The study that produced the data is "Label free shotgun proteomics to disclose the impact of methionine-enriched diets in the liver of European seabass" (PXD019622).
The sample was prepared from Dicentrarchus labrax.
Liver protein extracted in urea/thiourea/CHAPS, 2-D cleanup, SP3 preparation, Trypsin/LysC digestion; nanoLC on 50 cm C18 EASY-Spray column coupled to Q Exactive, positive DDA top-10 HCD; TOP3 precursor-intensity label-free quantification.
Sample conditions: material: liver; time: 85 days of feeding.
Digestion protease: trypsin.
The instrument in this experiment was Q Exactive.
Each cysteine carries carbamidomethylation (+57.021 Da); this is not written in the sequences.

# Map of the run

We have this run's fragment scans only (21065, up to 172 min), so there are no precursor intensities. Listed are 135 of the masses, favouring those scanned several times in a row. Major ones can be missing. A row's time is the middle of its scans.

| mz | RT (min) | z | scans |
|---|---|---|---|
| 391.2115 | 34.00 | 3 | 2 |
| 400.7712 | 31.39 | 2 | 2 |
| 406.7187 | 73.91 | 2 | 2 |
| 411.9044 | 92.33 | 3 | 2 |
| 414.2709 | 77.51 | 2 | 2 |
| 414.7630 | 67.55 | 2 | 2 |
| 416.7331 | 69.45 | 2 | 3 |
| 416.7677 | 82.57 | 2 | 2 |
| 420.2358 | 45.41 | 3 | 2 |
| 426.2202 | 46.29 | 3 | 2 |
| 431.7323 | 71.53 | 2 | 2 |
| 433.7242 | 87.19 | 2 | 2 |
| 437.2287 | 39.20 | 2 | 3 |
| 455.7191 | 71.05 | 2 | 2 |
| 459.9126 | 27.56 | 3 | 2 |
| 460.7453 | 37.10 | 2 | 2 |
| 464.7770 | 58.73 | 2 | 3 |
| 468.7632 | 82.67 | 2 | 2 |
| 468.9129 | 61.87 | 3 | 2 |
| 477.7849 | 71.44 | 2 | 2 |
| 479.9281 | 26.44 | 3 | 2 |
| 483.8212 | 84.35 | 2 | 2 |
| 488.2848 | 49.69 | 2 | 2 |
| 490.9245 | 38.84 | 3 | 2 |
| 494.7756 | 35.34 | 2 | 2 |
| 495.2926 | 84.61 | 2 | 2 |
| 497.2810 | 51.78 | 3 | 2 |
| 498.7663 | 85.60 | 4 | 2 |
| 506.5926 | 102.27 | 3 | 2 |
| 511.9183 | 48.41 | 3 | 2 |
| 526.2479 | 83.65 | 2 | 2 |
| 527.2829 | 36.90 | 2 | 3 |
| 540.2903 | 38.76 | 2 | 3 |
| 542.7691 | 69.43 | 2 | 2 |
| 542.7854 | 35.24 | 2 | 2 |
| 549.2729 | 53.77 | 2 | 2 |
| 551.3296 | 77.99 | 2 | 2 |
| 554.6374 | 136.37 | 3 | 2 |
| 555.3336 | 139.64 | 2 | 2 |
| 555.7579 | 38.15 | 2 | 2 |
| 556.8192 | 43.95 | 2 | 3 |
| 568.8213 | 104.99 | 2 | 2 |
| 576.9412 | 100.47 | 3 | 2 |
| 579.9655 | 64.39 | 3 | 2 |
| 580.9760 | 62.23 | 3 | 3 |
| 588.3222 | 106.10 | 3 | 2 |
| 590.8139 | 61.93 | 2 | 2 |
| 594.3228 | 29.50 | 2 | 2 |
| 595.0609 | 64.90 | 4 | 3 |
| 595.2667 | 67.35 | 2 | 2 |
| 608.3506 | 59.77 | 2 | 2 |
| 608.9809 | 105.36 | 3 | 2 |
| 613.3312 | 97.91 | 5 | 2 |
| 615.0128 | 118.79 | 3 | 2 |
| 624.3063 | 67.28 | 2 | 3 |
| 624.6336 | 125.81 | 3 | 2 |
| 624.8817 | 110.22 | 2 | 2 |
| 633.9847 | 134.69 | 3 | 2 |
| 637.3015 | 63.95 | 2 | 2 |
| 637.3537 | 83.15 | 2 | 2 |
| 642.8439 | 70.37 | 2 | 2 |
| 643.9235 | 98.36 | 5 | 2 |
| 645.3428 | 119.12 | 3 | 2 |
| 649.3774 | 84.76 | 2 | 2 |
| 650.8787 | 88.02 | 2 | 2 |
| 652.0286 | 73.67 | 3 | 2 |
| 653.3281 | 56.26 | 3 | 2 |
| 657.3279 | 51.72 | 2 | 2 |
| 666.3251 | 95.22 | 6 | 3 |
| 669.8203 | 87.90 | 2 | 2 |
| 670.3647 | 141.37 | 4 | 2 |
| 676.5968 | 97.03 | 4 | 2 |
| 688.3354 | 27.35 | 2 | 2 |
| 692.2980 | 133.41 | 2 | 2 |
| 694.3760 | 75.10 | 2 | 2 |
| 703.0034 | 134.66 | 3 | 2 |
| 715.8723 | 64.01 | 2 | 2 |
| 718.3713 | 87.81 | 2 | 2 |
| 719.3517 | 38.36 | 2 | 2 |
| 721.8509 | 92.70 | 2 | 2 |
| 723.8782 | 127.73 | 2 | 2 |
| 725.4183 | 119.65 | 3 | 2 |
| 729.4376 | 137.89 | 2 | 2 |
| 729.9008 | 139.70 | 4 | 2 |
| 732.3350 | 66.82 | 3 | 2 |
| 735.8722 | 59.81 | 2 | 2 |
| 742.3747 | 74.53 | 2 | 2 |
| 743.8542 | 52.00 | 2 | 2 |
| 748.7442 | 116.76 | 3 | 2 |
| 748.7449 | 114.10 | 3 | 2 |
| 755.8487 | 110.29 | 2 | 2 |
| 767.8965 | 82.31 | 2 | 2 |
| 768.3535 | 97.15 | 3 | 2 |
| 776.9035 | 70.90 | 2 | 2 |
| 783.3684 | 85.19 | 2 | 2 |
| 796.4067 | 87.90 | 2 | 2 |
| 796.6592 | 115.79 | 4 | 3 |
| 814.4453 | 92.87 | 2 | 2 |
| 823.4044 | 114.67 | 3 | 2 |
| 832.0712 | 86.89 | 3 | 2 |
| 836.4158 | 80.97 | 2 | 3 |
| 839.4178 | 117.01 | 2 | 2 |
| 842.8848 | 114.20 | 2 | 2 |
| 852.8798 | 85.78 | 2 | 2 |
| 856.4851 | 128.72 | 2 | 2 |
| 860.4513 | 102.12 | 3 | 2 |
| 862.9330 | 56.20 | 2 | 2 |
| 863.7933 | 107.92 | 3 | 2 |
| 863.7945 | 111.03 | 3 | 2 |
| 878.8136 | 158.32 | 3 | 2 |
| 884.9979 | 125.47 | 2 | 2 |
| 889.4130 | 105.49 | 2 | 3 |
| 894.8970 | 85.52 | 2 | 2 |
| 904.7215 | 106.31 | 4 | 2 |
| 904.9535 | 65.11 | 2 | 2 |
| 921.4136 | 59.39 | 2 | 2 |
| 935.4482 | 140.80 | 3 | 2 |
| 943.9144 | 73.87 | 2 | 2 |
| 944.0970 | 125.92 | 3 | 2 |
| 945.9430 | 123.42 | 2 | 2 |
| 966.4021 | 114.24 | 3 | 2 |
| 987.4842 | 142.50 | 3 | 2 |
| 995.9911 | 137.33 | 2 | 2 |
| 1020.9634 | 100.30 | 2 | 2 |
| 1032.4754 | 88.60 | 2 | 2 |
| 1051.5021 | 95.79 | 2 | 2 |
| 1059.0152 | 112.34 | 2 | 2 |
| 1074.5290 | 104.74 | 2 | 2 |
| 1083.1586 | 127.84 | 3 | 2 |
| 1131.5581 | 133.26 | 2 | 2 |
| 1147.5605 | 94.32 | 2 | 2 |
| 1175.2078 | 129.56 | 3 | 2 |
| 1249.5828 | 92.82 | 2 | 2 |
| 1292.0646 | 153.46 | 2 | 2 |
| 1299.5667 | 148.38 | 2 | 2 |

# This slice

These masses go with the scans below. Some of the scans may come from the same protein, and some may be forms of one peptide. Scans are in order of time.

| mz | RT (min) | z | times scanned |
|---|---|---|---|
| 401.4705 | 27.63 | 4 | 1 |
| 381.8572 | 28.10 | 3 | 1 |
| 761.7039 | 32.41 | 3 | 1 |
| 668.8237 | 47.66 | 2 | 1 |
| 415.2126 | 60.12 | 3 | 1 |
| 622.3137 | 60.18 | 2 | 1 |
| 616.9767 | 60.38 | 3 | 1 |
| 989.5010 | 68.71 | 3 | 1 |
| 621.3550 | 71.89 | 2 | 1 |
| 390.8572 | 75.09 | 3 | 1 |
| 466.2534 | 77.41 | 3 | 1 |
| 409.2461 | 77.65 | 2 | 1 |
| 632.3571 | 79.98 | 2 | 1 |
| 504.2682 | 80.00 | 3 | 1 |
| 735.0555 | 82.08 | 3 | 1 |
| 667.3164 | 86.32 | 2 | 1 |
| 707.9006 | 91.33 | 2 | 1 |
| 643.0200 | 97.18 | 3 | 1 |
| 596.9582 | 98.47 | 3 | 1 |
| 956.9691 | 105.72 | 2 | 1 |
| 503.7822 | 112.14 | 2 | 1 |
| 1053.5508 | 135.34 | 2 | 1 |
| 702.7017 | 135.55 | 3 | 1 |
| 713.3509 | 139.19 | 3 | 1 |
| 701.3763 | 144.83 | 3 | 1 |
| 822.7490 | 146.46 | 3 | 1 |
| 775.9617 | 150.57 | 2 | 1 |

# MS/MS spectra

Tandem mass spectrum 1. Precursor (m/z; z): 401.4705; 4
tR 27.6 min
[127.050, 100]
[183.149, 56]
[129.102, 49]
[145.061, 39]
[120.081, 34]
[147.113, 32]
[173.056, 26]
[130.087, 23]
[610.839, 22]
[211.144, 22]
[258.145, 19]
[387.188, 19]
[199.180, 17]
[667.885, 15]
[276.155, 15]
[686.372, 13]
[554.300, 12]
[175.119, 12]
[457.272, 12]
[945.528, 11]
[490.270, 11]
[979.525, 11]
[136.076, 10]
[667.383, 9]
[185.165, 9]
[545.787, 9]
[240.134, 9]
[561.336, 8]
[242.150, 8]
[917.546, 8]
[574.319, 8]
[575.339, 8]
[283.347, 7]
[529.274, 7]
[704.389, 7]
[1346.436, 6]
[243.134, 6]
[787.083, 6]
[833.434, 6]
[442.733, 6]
Best hit: GDPIIQHRPALEEK
Est. probability: 99%
Alternatives: -
From: Signal transducer and activator of transcription (stat3, A0A8C4HUY8)
Ion assignments: y1 = 147.113 | y2 = 276.155 | y6 = 686.372 | y8 = 979.525 | y8 2+ = 490.270 | y9 2+ = 554.300 | y10 2+ = 610.839 | y11 2+ = 667.383 | b2 = 173.056 | y1-H2O = 129.102 | y1-NH3 = 130.087 | y2-H2O = 258.145 | y3-H2O = 387.188 | y9-NH3 2+ = 545.787 | a2 = 145.061 | y11 2+ M+1 = 667.885

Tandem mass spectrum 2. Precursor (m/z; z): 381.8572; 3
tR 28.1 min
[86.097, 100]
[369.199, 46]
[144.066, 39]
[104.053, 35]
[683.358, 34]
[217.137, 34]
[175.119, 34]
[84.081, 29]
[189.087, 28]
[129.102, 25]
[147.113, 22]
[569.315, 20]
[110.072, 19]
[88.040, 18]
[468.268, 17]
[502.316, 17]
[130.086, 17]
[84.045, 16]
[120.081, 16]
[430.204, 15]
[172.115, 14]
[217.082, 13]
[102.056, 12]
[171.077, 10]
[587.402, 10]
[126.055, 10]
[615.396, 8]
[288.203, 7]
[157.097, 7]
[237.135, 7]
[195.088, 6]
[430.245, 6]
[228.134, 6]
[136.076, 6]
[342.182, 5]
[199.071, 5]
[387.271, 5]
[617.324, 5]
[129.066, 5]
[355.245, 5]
Best hit: DTMINTVGHR
Est. probability: 99%
Alternatives: -
From: Enoyl-CoA delta isomerase 1, mitochondrial (eci1, A0A8C4HH04)
Ion assignments: y1 = 175.119 | y3 = 369.199 | y4 = 468.268 | y5 = 569.315 | y6 = 683.358 | y6 2+ = 342.182 | b2 = 217.082 | b2-H2O = 199.071 | a1 = 88.040 | a2 = 189.087 | int(VG-CO) = 129.102 | int(VG) = 157.097 | int(GH) = 195.088 | int(IN) = 228.134 | imm. L/I = 86.097 | imm. M = 104.053 | imm. H = 110.072

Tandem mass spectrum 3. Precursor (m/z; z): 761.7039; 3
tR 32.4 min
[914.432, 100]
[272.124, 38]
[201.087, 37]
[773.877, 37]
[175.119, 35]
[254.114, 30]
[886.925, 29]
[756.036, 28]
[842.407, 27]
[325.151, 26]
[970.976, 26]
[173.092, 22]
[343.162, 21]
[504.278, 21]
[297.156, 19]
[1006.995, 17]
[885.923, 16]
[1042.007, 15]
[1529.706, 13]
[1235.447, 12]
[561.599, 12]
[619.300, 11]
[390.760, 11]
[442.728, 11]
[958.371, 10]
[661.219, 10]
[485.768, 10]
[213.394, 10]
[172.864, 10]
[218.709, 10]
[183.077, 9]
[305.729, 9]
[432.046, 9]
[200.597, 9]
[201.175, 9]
Best hit: EAAALGSHGNSAVEVDRDTVER
Est. probability: 90%
Alternatives: -
From: V-type proton ATPase subunit G (atp6v1g1, A0A8P4KR65)
Ion assignments: y1 = 175.119 | y4 = 504.278 | y5 = 619.300 | y14 2+ = 773.877 | y15 2+ = 842.407 | y16 2+ = 885.923 | y17 2+ = 914.432 | y18 2+ = 970.976 | y20 2+ = 1042.007 | b2 = 201.087 | b3 = 272.124 | b4 = 343.162 | b2-H2O = 183.077 | b3-H2O = 254.114 | b4-H2O = 325.151 | a2 = 173.092 | precursor-NH3 3+ = 756.036

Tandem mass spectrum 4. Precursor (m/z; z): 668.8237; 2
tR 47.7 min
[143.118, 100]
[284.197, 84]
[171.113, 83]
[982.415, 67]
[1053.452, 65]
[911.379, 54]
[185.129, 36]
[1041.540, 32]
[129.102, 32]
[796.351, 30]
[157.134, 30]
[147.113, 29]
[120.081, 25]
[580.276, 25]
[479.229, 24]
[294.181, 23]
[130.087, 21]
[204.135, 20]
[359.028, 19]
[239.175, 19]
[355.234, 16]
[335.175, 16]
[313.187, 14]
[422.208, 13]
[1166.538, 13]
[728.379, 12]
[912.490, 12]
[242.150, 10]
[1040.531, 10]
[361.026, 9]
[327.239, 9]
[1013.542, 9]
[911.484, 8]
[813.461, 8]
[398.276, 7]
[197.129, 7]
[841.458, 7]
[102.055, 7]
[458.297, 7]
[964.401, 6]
Best hit: GILAADESTGSMGK
Est. probability: 99%
Alternatives: -
From: Fructose-bisphosphate aldolase (A0A8C4F577)
Ion assignments: y1 = 147.113 | y2 = 204.135 | y3 = 335.175 | y4 = 422.208 | y5 = 479.229 | y6 = 580.276 | y8 = 796.351 | y9 = 911.379 | y10 = 982.415 | y11 = 1053.452 | y12 = 1166.538 | b2 = 171.113 | b3 = 284.197 | b4 = 355.234 | y1-H2O = 129.102 | y1-NH3 = 130.087 | y10-H2O = 964.401 | a2 = 143.118 | a4 = 327.239 | int(LA-CO) = 157.134 | int(LA) = 185.129 | imm. E = 102.055

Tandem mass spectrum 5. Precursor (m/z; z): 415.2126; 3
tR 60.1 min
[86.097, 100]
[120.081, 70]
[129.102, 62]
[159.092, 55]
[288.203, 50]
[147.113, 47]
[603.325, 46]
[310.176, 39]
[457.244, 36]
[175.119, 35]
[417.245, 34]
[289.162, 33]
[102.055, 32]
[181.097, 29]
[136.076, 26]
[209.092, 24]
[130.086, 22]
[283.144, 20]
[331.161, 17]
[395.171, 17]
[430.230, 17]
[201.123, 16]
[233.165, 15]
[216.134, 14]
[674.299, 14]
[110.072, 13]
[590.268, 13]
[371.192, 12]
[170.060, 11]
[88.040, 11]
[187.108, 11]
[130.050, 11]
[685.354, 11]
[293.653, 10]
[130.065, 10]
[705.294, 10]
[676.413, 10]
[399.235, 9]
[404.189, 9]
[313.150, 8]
Best hit: SKDVEDLFYK
Est. probability: 99%
Alternatives: -
From: a variant or close relative of Splicing factor, arginine/serine-rich 1 (A0A8C4ICC4)
Ion assignments: y1 = 147.113 | y2 = 310.176 | y3 = 457.244 | y5 = 685.354 | b2 = 216.134 | b3 = 331.161 | b4 = 430.230 | b6 = 674.299 | y1-H2O = 129.102 | y1-NH3 = 130.086 | b3-H2O = 313.150 | imm. L/I = 86.097 | imm. D = 88.040 | imm. E = 102.055 | imm. F = 120.081 | imm. Y = 136.076

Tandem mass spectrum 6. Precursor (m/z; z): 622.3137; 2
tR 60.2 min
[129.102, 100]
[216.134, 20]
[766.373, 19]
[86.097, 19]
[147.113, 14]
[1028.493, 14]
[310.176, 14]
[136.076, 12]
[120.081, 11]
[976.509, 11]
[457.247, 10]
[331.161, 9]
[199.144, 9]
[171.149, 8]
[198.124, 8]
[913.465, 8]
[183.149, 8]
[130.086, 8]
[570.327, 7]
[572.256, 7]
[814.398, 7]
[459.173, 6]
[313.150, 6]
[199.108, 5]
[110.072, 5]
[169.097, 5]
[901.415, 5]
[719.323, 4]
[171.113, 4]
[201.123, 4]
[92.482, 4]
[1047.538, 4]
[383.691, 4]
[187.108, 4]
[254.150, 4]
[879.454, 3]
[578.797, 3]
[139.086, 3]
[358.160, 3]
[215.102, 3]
Same neutral mass as scan 5, at another charge and at about the same time. Shared peaks include that scan's b2, b3, y1, y2 and y3.
Best hit: SKDVEDLFYK
Est. probability: 99%
Alternatives: -
From: a variant or close relative of Splicing factor, arginine/serine-rich 1 (A0A8C4ICC4)
Ion assignments: y1 = 147.113 | y2 = 310.176 | y3 = 457.247 | y4 = 570.327 | y6 = 814.398 | y7 = 913.465 | y8 = 1028.493 | y9 2+ = 578.797 | b2 = 216.134 | b3 = 331.161 | y1-H2O = 129.102 | y1-NH3 = 130.086 | b2-H2O = 198.124 | b2-NH3 = 199.108 | b3-H2O = 313.150 | int(DV-CO) = 187.108 | int(DV) = 215.102 | int(EDL) = 358.160 | int(DVED) = 459.173 | imm. L/I = 86.097 | imm. F = 120.081 | imm. Y = 136.076

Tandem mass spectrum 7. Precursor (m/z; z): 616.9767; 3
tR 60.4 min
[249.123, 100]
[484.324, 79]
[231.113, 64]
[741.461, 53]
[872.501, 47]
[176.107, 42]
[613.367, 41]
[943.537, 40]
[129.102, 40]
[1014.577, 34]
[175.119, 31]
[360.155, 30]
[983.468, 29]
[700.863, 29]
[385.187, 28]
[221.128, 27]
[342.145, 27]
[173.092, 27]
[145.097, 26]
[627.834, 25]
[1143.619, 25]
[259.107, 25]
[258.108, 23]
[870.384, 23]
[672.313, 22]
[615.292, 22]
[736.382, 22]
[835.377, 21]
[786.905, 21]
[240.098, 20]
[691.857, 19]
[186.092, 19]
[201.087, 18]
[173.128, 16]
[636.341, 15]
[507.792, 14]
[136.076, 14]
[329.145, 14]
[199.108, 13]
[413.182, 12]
Best hit: EFTAEQEAAMKEPIVR
Est. probability: 99%
Alternatives: -
From: Methylcrotonoyl-CoA carboxylase beta chain, mitochondrial (mccc2, A0A8C4H512)
Ion assignments: y1 = 175.119 | y4 = 484.324 | y5 = 613.367 | y6 = 741.461 | y7 = 872.501 | y8 = 943.537 | y9 = 1014.577 | y9 2+ = 507.792 | y10 = 1143.619 | y11 2+ = 636.341 | y12 2+ = 700.863 | y13 2+ = 736.382 | y14 2+ = 786.905 | y11-NH3 2+ = 627.834 | y12-H2O 2+ = 691.857 | b2-H2O = 259.107 | b3-H2O = 360.155 | a2 = 249.123 | int(TA-CO) = 145.097 | int(TA) = 173.092 | int(AE) = 201.087 | int(EQ-H2O) = 240.098 | int(EQ) = 258.108 | int(AEQ) = 329.145

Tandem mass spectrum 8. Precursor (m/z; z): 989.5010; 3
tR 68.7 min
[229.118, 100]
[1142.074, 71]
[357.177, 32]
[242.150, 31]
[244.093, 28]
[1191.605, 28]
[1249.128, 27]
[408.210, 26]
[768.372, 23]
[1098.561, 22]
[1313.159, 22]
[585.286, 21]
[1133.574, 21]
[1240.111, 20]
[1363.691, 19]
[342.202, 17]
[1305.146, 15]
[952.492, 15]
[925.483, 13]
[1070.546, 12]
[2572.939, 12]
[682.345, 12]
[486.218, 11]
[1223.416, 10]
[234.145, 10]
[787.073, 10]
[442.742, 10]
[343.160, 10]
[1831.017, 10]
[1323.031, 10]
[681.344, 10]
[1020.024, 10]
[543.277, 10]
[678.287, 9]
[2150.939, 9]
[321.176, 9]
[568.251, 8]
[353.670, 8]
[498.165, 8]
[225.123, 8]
Best hit: VEIQDVSGTTSAVRPSASTQALSSSVSSSK
Est. probability: 90%
Alternatives: -
From: DNA damage-binding protein 1 (ddb1, A0A8C4I7V8)
Ion assignments: y2 = 234.145 | y3 = 321.176 | y4 = 408.210 | y7 = 681.344 | y8 = 768.372 | y10 = 952.492 | y19 2+ = 925.483 | y23 2+ = 1098.561 | y24 2+ = 1142.074 | y25 2+ = 1191.605 | y26 2+ = 1249.128 | y27 2+ = 1313.159 | b2 = 229.118 | b3 = 342.202 | b5 = 585.286 | y24-NH3 2+ = 1133.574 | y26-H2O 2+ = 1240.111 | int(IQ) = 242.150 | int(QD) = 244.093 | int(QDV) = 343.160 | int(IQD) = 357.177 | int(EIQD) = 486.218

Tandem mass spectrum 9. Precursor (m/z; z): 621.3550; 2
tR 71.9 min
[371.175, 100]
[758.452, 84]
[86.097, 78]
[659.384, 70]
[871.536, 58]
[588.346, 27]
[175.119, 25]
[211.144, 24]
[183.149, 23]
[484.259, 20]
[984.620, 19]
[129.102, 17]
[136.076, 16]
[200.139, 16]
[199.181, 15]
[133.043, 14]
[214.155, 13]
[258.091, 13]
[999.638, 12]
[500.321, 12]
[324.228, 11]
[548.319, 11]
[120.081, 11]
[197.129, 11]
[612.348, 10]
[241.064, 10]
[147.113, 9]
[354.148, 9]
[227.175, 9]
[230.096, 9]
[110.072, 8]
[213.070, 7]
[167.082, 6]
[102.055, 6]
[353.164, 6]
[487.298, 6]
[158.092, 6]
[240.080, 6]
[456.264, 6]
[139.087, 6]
Best hit: CPILVATAVAAR
Est. probability: 99%
Alternatives: -
From: RNA helicase (ddx3xa, A0A8C4H6T9)
Ion assignments: y1 = 175.119 | y5 = 487.298 | y6 = 588.346 | y7 = 659.384 | y8 = 758.452 | y9 = 871.536 | y10 = 984.620 | b2 = 258.091 | b3 = 371.175 | b4 = 484.259 | y1-NH3 = 158.092 | b2-H2O = 240.080 | b3-H2O = 353.164 | a1 = 133.043 | a2 = 230.096 | a4 = 456.264 | precursor-H2O 2+ = 612.348 | int(PI-CO) = 183.149 | int(IL-CO) = 199.181 | int(PI) = 211.144 | int(IL) = 227.175 | int(PIL) = 324.228 | imm. L/I = 86.097

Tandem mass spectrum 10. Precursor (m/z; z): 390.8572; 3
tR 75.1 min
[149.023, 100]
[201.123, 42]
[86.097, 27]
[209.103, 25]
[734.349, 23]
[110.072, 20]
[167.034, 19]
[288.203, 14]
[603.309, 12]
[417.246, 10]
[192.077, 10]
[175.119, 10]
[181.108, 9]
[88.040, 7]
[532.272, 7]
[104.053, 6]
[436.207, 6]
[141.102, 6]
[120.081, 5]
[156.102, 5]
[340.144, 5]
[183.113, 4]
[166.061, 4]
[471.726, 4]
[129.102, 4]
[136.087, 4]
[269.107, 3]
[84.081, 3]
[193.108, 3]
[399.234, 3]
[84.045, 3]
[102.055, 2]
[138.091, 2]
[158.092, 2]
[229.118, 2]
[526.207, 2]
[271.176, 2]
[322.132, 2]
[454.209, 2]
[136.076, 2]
Best hit: DLAHMADELR
Est. probability: 99%
Alternatives: -
From: N-terminal amino-acid N(alpha)-acetyltransferase NatA (naa10, A0A8C4I5E2)
Ion assignments: y1 = 175.119 | y2 = 288.203 | y3 = 417.246 | y4 = 532.272 | y5 = 603.309 | y6 = 734.349 | y7 2+ = 436.207 | y8 2+ = 471.726 | b2 = 229.118 | y1-NH3 = 158.092 | y2-NH3 = 271.176 | y3-H2O = 399.234 | a1 = 88.040 | a2 = 201.123 | int(AH-CO) = 181.108 | int(AH) = 209.103 | int(HM) = 269.107 | int(AHM) = 340.144 | imm. E-H2O = 84.045 | imm. L/I = 86.097 | imm. E = 102.055 | imm. M = 104.053 | imm. H = 110.072

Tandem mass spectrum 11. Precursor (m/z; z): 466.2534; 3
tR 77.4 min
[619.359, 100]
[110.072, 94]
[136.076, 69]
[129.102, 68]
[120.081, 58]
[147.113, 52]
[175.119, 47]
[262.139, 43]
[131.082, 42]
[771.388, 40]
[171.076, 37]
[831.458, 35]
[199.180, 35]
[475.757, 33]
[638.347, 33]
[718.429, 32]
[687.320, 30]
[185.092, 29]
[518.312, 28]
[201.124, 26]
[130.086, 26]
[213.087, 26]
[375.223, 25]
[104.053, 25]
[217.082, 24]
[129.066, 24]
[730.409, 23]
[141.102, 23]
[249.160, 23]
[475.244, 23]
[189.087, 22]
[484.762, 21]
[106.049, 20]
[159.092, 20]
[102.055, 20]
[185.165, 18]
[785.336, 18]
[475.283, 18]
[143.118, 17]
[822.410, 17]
Best hit: TDLVHTAANVLDK
Est. probability: 99%
Alternatives: -
From: U5 small nuclear ribonucleoprotein 200 kDa helicase (snrnp200, A0A8C4EB94)
Ion assignments: y1 = 147.113 | y2 = 262.139 | y3 = 375.223 | y7 = 730.409 | y8 = 831.458 | y9 2+ = 484.762 | b2 = 217.082 | y1-H2O = 129.102 | y1-NH3 = 130.086 | y9-H2O 2+ = 475.757 | a2 = 189.087 | imm. H = 110.072

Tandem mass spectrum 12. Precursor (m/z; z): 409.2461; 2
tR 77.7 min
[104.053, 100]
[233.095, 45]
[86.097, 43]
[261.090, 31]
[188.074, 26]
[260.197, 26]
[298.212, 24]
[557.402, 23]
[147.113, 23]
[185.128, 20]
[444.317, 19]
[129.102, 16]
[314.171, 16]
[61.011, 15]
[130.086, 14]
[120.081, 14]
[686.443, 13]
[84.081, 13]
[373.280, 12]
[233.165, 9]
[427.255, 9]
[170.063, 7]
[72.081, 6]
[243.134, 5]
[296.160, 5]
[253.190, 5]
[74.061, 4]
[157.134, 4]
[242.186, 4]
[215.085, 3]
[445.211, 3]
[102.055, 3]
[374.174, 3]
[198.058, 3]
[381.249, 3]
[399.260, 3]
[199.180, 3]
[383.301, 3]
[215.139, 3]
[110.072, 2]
Best hit: MEIAILK
Est. probability: 99%
Alternatives: -
From: Protein kinase domain-containing protein (A0A8P4KLA9)
Ion assignments: y1 = 147.113 | y2 = 260.197 | y3 = 373.280 | y4 = 444.317 | y5 = 557.402 | y6 = 686.443 | b2 = 261.090 | b3 = 374.174 | b4 = 445.211 | y1-H2O = 129.102 | y1-NH3 = 130.086 | y2-H2O = 242.186 | a2 = 233.095 | int(IA-CO) = 157.134 | int(IA) = 185.128 | int(EI-CO) = 215.139 | int(EI) = 243.134 | int(EIA-H2O) = 296.160 | int(IAI) = 298.212 | int(EIA) = 314.171 | int(EIAI) = 427.255 | imm. K-NH3 = 84.081 | imm. L/I = 86.097 | imm. E = 102.055 | imm. M = 104.053

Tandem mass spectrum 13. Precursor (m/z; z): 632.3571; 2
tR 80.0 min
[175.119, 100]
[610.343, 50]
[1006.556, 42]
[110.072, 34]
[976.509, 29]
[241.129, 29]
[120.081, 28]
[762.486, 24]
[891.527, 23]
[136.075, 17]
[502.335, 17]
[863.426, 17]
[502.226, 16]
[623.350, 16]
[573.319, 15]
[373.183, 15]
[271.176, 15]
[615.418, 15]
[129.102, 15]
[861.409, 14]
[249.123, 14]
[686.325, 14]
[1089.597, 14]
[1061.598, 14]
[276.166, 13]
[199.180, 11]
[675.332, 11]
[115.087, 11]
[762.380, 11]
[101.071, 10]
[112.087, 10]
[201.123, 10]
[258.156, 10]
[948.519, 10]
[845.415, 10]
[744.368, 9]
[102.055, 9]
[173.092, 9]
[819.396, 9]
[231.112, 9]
Best hit: TRDEFLTLIR
Est. probability: 99%
Alternatives: -
From: GTP cyclohydrolase 1 (gch1, A0A8P4KT76)
Ion assignments: y1 = 175.119 | y4 = 502.335 | y5 = 615.418 | y6 = 762.486 | y7 = 891.527 | y8 = 1006.556 | b2 = 258.156 | b3 = 373.183 | b4 = 502.226 | b6 = 762.380 | b7 = 863.426 | b8 = 976.509 | b9 = 1089.597 | y2-NH3 = 271.176 | y9-NH3 2+ = 573.319 | b2-NH3 = 241.129 | b6-H2O = 744.368 | b7-H2O = 845.415 | a8 = 948.519 | a9 = 1061.598 | precursor-H2O 2+ = 623.350 | imm. E = 102.055 | imm. R-NH3 = 112.087 | imm. F = 120.081

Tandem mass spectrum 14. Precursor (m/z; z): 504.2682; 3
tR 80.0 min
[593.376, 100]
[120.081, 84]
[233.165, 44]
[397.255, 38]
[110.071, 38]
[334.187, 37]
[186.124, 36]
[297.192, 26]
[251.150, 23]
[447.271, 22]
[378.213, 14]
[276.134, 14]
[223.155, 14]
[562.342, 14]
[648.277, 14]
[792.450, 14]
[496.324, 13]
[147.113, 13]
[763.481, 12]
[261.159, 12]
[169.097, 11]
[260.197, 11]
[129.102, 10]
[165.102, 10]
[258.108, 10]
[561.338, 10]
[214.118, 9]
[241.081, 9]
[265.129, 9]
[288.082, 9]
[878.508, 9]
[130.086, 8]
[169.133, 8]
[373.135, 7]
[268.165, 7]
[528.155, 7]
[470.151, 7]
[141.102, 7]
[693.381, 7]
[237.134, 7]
Best hit: unknown

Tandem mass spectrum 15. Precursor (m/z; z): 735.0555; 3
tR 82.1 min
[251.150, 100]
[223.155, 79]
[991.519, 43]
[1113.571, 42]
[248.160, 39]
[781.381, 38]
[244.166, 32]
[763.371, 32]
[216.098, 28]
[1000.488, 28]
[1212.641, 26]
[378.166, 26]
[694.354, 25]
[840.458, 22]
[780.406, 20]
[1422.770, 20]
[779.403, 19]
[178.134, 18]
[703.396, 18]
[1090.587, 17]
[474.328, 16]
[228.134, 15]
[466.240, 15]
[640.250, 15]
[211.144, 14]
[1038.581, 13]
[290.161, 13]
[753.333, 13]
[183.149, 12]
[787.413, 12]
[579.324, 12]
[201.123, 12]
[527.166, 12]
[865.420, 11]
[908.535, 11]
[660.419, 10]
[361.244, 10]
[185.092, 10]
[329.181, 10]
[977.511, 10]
Best hit: HLSQLDSPIVLCHNDLLTK
Est. probability: 99%
Alternatives: -
From: ethanolamine kinase (LOC127352879, A0A8P4G6S4)
Ion assignments: y2 = 248.160 | y3 = 361.244 | y4 = 474.328 | y6 = 703.396 | y7 = 840.458 | y8 = 1000.488 | y9 = 1113.571 | y10 = 1212.641 | y12 = 1422.770 | b2 = 251.150 | b4 = 466.240 | b5 = 579.324 | b6 = 694.354 | b7 = 781.381 | b9 = 991.519 | b10 = 1090.587 | b15 2+ = 865.420 | b7-H2O = 763.371 | a2 = 223.155 | int(PI-CO) = 183.149 | int(SP) = 185.092 | int(LS) = 201.123 | int(PI) = 211.144 | int(SQ) = 216.098 | int(LSQ) = 329.181 | int(CHND) = 527.166

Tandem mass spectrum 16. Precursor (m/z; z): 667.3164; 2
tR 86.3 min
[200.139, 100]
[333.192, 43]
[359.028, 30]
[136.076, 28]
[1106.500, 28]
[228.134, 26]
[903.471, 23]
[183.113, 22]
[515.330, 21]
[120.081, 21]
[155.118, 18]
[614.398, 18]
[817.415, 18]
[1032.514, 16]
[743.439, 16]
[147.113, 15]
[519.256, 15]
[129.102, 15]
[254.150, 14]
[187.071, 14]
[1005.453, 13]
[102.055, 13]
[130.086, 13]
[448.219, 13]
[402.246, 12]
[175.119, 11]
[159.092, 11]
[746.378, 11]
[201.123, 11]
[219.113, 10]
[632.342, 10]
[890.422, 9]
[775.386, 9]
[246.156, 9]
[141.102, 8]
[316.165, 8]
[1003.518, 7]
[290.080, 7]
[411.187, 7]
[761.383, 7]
Best hit: NLTDEELADWK
Est. probability: 99%
Alternatives: -
From: Signal transducer and activator of transcription (stat3, A0A8C4HUY8)
Ion assignments: y1 = 147.113 | y2 = 333.192 | y3 = 448.219 | y4 = 519.256 | y5 = 632.342 | y6 = 761.383 | y7 = 890.422 | y8 = 1005.453 | y9 = 1106.500 | b2 = 228.134 | y1-H2O = 129.102 | y1-NH3 = 130.086 | y2-NH3 = 316.165 | a2 = 200.139 | int(AD) = 187.071 | imm. E = 102.055 | imm. W = 159.092

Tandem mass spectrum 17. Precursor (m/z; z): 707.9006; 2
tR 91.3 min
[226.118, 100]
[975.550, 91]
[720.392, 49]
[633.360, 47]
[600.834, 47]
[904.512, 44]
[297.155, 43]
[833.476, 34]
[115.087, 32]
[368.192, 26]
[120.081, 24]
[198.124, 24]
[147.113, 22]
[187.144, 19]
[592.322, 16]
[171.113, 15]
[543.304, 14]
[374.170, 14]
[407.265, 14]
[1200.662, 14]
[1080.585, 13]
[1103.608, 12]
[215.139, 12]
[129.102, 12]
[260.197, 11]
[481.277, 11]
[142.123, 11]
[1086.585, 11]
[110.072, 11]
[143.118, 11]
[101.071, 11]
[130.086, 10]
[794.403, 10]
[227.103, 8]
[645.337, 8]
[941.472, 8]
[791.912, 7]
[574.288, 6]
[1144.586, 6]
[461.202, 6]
Best hit: LTPQAALSPEFIK
Est. probability: 99%
Alternatives: -
From: Pyridine nucleotide-disulfide oxidoreductase domain-containing protein 2 (pyroxd2, A0A8C4GTB2)
Ion assignments: y1 = 147.113 | y2 = 260.197 | y3 = 407.265 | y5 = 633.360 | y6 = 720.392 | y7 = 833.476 | y8 = 904.512 | y9 = 975.550 | y10 = 1103.608 | y11 = 1200.662 | y11 2+ = 600.834 | b2 = 215.139 | y1-H2O = 129.102 | y1-NH3 = 130.086 | y10-NH3 = 1086.585 | y10-H2O 2+ = 543.304 | y11-NH3 2+ = 592.322 | a2 = 187.144 | int(PQ-CO) = 198.124 | int(PQ) = 226.118 | int(PE) = 227.103 | int(PQA) = 297.155 | int(PQAA) = 368.192 | int(PEF) = 374.170 | int(SPEF) = 461.202 | int(PQAAL) = 481.277 | imm. Q = 101.071 | imm. F = 120.081

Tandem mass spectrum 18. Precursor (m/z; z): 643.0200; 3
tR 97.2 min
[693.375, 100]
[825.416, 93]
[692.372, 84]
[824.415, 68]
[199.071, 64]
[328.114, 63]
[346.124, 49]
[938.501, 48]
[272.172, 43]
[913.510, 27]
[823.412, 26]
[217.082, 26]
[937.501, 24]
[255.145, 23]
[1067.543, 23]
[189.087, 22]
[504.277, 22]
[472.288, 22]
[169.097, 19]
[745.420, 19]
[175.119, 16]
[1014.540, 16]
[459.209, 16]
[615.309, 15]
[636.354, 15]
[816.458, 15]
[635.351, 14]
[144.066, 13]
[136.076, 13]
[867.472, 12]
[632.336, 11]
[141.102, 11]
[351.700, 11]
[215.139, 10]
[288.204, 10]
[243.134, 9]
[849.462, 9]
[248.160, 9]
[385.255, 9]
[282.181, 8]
Best hit: no reliable match

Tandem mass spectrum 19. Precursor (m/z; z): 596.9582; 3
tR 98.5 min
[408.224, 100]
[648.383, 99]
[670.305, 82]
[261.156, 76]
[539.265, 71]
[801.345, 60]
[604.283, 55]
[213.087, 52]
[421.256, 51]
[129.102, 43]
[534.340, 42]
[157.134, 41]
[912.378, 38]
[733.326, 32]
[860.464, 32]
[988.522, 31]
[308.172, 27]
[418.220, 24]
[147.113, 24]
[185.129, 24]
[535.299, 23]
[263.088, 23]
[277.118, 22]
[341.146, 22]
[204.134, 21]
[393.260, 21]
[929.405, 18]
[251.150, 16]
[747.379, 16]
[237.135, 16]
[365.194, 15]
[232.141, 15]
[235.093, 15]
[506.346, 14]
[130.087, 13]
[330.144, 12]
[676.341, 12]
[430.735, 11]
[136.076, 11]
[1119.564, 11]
Best hit: IAVHINPDQMMMFGGK
Est. probability: 99%
Alternatives: -
From: Macrophage migration inhibitory factor (mif, E1UJ68)
Ion assignments: y1 = 147.113 | y2 = 204.134 | y3 = 261.156 | y4 = 408.224 | y5 = 539.265 | y6 = 670.305 | y7 = 801.345 | y8 = 929.405 | b2 = 185.129 | b4 = 421.256 | b5 = 534.340 | b6 = 648.383 | b8 = 860.464 | b8 2+ = 430.735 | b9 = 988.522 | b10 = 1119.564 | y1-H2O = 129.102 | y1-NH3 = 130.087 | y8-NH3 = 912.378 | a2 = 157.134 | a4 = 393.260 | a5 = 506.346 | int(PD) = 213.087 | int(MM-CO) = 235.093 | int(VH) = 237.135 | int(HI) = 251.150 | int(MM) = 263.088 | int(AVH) = 308.172 | int(PDQ) = 341.146 | int(HIN) = 365.194

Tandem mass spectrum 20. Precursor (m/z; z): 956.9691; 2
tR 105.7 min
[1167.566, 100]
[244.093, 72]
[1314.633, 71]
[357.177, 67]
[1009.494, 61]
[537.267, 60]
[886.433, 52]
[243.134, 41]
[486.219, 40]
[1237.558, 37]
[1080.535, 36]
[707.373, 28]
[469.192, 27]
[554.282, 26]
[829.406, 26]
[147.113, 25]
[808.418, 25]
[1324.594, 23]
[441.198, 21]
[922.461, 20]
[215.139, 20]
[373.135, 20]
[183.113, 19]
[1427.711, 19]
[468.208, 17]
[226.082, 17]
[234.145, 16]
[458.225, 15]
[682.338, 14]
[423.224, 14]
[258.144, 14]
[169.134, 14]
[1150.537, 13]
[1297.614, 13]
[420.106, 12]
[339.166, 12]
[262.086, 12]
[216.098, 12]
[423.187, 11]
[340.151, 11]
Best hit: LENELFSASNTGINFEK
Est. probability: 99%
Alternatives: -
From: RNA helicase (ddx3xa, A0A8C4H6T9)
Ion assignments: y1 = 147.113 | y3 = 423.224 | y4 = 537.267 | y6 = 707.373 | y7 = 808.418 | y8 = 922.461 | y9 = 1009.494 | y10 = 1080.535 | y11 = 1167.566 | y12 = 1314.633 | y13 = 1427.711 | b2 = 243.134 | b3 = 357.177 | b4 = 486.219 | y2-H2O = 258.144 | y11-NH3 = 1150.537 | y12-NH3 = 1297.614 | b3-H2O = 339.166 | b3-NH3 = 340.151 | b4-H2O = 468.208 | b4-NH3 = 469.192 | b8-H2O = 886.433 | a2 = 215.139 | a4 = 458.225 | int(NT) = 216.098 | int(EN-H2O) = 226.082 | int(EN) = 244.093 | int(ENE) = 373.135

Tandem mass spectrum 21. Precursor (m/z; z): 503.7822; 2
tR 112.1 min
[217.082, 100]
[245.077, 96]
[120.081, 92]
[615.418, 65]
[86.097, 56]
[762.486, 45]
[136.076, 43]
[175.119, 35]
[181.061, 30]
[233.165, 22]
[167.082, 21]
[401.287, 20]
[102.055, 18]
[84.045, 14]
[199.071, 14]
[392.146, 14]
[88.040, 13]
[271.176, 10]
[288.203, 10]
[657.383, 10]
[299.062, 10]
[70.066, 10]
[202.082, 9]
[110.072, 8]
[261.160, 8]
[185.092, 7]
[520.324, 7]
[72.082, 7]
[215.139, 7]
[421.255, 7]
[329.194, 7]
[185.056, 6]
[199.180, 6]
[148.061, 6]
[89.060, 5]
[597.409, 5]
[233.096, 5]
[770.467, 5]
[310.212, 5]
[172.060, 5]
Compared with scan 13, this peptide measures about 257.15 Da lighter. Shared peaks include that scan's y1, y5 and y6. Shifted by that mass: scan 13's b4 to 245.077 (b2 here).
Best hit: DEFLTLIR
Est. probability: 98%
Alternatives: -
From: GTP cyclohydrolase 1 (gch1, A0A8P4KT76)
Ion assignments: y1 = 175.119 | y2 = 288.203 | y3 = 401.287 | y5 = 615.418 | y6 = 762.486 | b2 = 245.077 | b3 = 392.146 | y2-NH3 = 271.176 | y5-H2O = 597.409 | a1 = 88.040 | a2 = 217.082 | int(LT) = 215.139 | int(FL-CO) = 233.165 | int(FL) = 261.160 | imm. E-H2O = 84.045 | imm. L/I = 86.097 | imm. E = 102.055 | imm. F = 120.081

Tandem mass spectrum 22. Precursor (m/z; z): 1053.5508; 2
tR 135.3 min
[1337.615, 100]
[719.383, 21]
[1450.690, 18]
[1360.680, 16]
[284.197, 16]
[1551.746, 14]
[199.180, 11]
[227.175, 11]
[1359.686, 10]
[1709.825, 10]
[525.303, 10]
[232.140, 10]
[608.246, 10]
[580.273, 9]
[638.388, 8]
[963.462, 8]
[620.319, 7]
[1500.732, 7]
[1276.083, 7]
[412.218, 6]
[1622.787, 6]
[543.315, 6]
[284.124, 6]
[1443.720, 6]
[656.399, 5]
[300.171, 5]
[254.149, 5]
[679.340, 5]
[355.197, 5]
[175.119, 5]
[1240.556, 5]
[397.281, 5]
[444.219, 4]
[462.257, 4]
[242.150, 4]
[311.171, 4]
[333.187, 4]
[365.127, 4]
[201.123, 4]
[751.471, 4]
Best hit: LLGLSATLPNYEDVATCLR
Est. probability: 99%
Alternatives: -
From: U5 small nuclear ribonucleoprotein 200 kDa helicase (snrnp200, A0A8C4EB94)
Ion assignments: y1 = 175.119 | y5 = 620.319 | y6 = 719.383 | y8 = 963.462 | y10 = 1240.556 | y11 = 1337.615 | y12 = 1450.690 | y13 = 1551.746 | y14 = 1622.787 | y15 = 1709.825 | b2 = 227.175 | b3 = 284.197 | b4 = 397.281 | b7 = 656.399 | b7-H2O = 638.388 | b8-H2O = 751.471 | a2 = 199.180 | int(LS) = 201.123

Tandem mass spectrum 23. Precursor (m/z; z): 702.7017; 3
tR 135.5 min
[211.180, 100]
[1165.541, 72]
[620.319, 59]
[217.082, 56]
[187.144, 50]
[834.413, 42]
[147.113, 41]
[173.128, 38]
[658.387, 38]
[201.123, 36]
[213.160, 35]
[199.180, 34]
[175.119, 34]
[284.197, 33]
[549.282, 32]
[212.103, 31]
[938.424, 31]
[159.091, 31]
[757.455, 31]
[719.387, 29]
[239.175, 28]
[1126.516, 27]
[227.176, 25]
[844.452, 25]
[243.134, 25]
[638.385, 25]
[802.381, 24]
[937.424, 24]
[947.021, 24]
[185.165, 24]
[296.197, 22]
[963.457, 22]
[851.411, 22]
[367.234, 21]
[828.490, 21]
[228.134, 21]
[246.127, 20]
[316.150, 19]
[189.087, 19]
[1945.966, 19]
Same neutral mass as scan 22, at another charge and at about the same time. Recurring here: that scan's b2, b3, y1, y5, y6 and y8.
Best hit: LLGLSATLPNYEDVATCLR
Est. probability: 99%
Alternatives: -
From: U5 small nuclear ribonucleoprotein 200 kDa helicase (snrnp200, A0A8C4EB94)
Ion assignments: y1 = 175.119 | y4 = 549.282 | y5 = 620.319 | y6 = 719.387 | y7 = 834.413 | y8 = 963.457 | y9 = 1126.516 | b2 = 227.176 | b3 = 284.197 | b7-H2O = 638.385 | a2 = 199.180

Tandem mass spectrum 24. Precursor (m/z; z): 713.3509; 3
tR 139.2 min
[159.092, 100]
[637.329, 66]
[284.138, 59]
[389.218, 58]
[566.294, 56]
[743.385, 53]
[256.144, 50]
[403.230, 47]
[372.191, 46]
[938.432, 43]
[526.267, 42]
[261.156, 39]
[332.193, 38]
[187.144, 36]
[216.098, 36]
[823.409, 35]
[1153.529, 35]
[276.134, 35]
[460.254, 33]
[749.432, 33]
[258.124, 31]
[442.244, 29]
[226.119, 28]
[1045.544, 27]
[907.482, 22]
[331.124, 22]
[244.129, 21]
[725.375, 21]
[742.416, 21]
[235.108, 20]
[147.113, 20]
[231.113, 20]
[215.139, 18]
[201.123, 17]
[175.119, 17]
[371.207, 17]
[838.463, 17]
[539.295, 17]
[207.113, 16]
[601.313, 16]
Best hit: QFLAPWIESQDWAYAANK
Est. probability: 99%
Alternatives: -
From: Signal transducer and activator of transcription (stat3, A0A8C4HUY8)
Ion assignments: y1 = 147.113 | y2 = 261.156 | y3 = 332.193 | y4 = 403.230 | y5 = 566.294 | y6 = 637.329 | y7 = 823.409 | y8 = 938.432 | y10 = 1153.529 | b2 = 276.134 | b3 = 389.218 | b4 = 460.254 | b6 = 743.385 | y2-NH3 = 244.129 | b2-H2O = 258.124 | b3-H2O = 371.207 | b3-NH3 = 372.191 | b4-H2O = 442.244 | b5-H2O = 539.295 | b6-H2O = 725.375 | b7-H2O = 838.463 | int(AY-CO) = 207.113 | int(SQ) = 216.098 | int(AY) = 235.108 | int(PW-CO) = 256.144 | int(PW) = 284.138 | int(SQD) = 331.124 | int(PWIE) = 526.267 | imm. W = 159.092

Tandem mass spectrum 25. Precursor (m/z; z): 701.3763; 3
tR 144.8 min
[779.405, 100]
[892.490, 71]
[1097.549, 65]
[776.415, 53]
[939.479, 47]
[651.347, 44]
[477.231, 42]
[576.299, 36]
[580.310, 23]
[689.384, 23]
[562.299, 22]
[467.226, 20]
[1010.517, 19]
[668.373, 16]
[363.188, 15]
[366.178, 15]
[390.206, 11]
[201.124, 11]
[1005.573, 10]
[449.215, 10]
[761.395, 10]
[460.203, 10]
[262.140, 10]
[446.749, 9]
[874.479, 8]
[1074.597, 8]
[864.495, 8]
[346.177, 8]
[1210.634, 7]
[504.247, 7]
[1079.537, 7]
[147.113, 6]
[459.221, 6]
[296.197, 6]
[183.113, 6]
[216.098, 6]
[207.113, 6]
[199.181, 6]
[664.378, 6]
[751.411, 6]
Best hit: DIHTLAQLISAYSLVNTDK
Est. probability: 99%
Alternatives: -
From: Signal recognition particle subunit SRP72 (srp72, A0A8C4EPP8)
Ion assignments: y1 = 147.113 | y2 = 262.140 | y3 = 363.188 | y4 = 477.231 | y5 = 576.299 | y6 = 689.384 | y7 = 776.415 | y8 = 939.479 | y9 = 1010.517 | y10 = 1097.549 | y11 = 1210.634 | b3 = 366.178 | b4 = 467.226 | b5 = 580.310 | b6 = 651.347 | b7 = 779.405 | b7 2+ = 390.206 | b8 = 892.490 | b8 2+ = 446.749 | b9 = 1005.573 | y4-H2O = 459.221 | y4-NH3 = 460.203 | y10-H2O = 1079.537 | b4-H2O = 449.215 | b5-H2O = 562.299 | b7-H2O = 761.395 | b8-H2O = 874.479 | b10-H2O = 1074.597 | a2 = 201.124 | a7 = 751.411 | a8 = 864.495 | int(NT) = 216.098

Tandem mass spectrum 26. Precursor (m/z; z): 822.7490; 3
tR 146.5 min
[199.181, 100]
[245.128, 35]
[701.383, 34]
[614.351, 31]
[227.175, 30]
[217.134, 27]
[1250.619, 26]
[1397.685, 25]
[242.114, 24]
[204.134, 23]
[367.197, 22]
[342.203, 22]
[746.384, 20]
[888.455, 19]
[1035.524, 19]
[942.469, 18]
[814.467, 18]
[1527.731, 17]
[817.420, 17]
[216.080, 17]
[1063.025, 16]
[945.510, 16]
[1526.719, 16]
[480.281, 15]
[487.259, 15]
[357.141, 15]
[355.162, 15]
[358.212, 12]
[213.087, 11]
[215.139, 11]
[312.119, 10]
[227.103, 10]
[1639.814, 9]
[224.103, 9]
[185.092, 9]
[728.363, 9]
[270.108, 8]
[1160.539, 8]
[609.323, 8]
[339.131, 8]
Best hit: LLDPGSPFLEFSQFAAHELYGK
Est. probability: 99%
Alternatives: -
From: Methylcrotonoyl-CoA carboxylase beta chain, mitochondrial (mccc2, A0A8C4H512)
Ion assignments: y2 = 204.134 | y3 = 367.197 | y4 = 480.281 | y5 = 609.323 | y6 = 746.384 | y7 = 817.420 | y8 = 888.455 | y9 = 1035.524 | y11 = 1250.619 | y12 = 1397.685 | y13 = 1526.719 | y14 = 1639.814 | y16 2+ = 942.469 | y19 2+ = 1063.025 | b2 = 227.175 | b3 = 342.203 | a2 = 199.181 | int(SP) = 185.092 | int(DP) = 213.087 | int(PF-CO) = 217.134 | int(PGS-H2O) = 224.103 | int(PGS) = 242.114 | int(PF) = 245.128 | int(DPG) = 270.108 | int(DPGS) = 357.141 | int(PFL) = 358.212 | int(PFLE) = 487.259 | y13 M+1 = 1527.731

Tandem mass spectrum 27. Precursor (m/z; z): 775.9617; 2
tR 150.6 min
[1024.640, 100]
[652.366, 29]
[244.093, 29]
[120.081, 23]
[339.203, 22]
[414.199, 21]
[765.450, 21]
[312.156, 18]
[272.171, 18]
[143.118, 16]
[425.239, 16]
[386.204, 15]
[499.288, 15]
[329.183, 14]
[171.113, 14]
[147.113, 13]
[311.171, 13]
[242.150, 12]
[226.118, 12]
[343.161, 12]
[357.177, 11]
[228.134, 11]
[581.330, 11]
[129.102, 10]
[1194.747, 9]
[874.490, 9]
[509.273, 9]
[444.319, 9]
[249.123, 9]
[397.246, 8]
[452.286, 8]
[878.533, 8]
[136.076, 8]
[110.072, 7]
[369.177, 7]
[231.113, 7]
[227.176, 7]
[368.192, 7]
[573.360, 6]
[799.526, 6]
Best hit: ADGLGIPQLLEAILK
Est. probability: 99%
Alternatives: -
From: Fucose mutarotase (fuom, A0A8P4KCA0)
Ion assignments: y1 = 147.113 | y4 = 444.319 | y5 = 573.360 | y7 = 799.526 | y9 = 1024.640 | y11 = 1194.747 | b3 = 244.093 | b4 = 357.177 | b5 = 414.199 | y1-H2O = 129.102 | b6-H2O = 509.273 | a4 = 329.183 | a5 = 386.204 | int(GLG) = 228.134 | int(IPQ) = 339.203 | int(DGLG) = 343.161 | int(IPQL) = 452.286 | int(PQLLE) = 581.330 | int(PQLLEA) = 652.366

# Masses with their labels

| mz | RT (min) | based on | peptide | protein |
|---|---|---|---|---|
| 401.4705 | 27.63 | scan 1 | GDPIIQHRPALEEK | stat3 |
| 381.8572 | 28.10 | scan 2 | DTMINTVGHR | eci1 |
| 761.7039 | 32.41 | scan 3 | EAAALGSHGNSAVEVDRDTVER | atp6v1g1 |
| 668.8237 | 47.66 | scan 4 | GILAADESTGSMGK | Fructose-bisphosphate aldolase (A0A8C4F577) |
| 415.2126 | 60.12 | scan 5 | SKDVEDLFYK | a variant or close relative of Splicing factor, arginine/serine-rich 1 (A0A8C4ICC4) |
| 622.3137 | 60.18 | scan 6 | SKDVEDLFYK | a variant or close relative of Splicing factor, arginine/serine-rich 1 (A0A8C4ICC4) |
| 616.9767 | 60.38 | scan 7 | EFTAEQEAAMKEPIVR | mccc2 |
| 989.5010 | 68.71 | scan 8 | VEIQDVSGTTSAVRPSASTQALSSSVSSSK | ddb1 |
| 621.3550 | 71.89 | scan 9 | CPILVATAVAAR | ddx3xa |
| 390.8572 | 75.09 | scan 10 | DLAHMADELR | naa10 |
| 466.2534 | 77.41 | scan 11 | TDLVHTAANVLDK | snrnp200 |
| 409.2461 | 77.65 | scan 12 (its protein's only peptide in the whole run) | MEIAILK | Protein kinase domain-containing protein (A0A8P4KLA9) (rests on one peptide) |
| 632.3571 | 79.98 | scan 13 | TRDEFLTLIR | gch1 |
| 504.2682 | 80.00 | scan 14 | unknown | - |
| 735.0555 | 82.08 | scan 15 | HLSQLDSPIVLCHNDLLTK | ethanolamine kinase (A0A8P4G6S4) |
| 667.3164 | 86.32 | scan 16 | NLTDEELADWK | stat3 |
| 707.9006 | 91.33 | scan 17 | LTPQAALSPEFIK | pyroxd2 |
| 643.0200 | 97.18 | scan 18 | unknown | - |
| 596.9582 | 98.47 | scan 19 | IAVHINPDQMMMFGGK | mif |
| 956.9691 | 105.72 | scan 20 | LENELFSASNTGINFEK | ddx3xa |
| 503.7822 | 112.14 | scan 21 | DEFLTLIR | gch1 |
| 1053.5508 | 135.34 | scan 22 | LLGLSATLPNYEDVATCLR | snrnp200 |
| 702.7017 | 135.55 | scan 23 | LLGLSATLPNYEDVATCLR | snrnp200 |
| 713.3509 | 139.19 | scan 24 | QFLAPWIESQDWAYAANK | stat3 |
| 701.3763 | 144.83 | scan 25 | DIHTLAQLISAYSLVNTDK | srp72 |
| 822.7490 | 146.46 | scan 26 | LLDPGSPFLEFSQFAAHELYGK | mccc2 |
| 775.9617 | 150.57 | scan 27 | ADGLGIPQLLEAILK | fuom |

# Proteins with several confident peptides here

- Scans 1, 16 and 24: 3 peptides of Signal transducer and activator of transcription (stat3, A0A8C4HUY8). These scans cover residues 32-49, 235-245 and 296-309 of its 764 residues.
- Scans 7 and 26: 2 peptides of Methylcrotonoyl-CoA carboxylase beta chain, mitochondrial (mccc2, A0A8C4H512). These scans cover residues 91-112 and 497-512 of its 564 residues.
- Scans 9 and 20: 2 peptides of RNA helicase (ddx3xa, A0A8C4H6T9). These scans cover residues 229-245 and 579-590 of its 745 residues.
- Scans 11, 22 and 23: 2 peptides of U5 small nuclear ribonucleoprotein 200 kDa helicase (snrnp200, A0A8C4EB94). These scans cover residues 646-664 and 952-964 of its 2137 residues.
- Scans 13 and 21: 2 peptides of GTP cyclohydrolase 1 (gch1, A0A8P4KT76). These scans cover residues 252-261 of its 262 residues.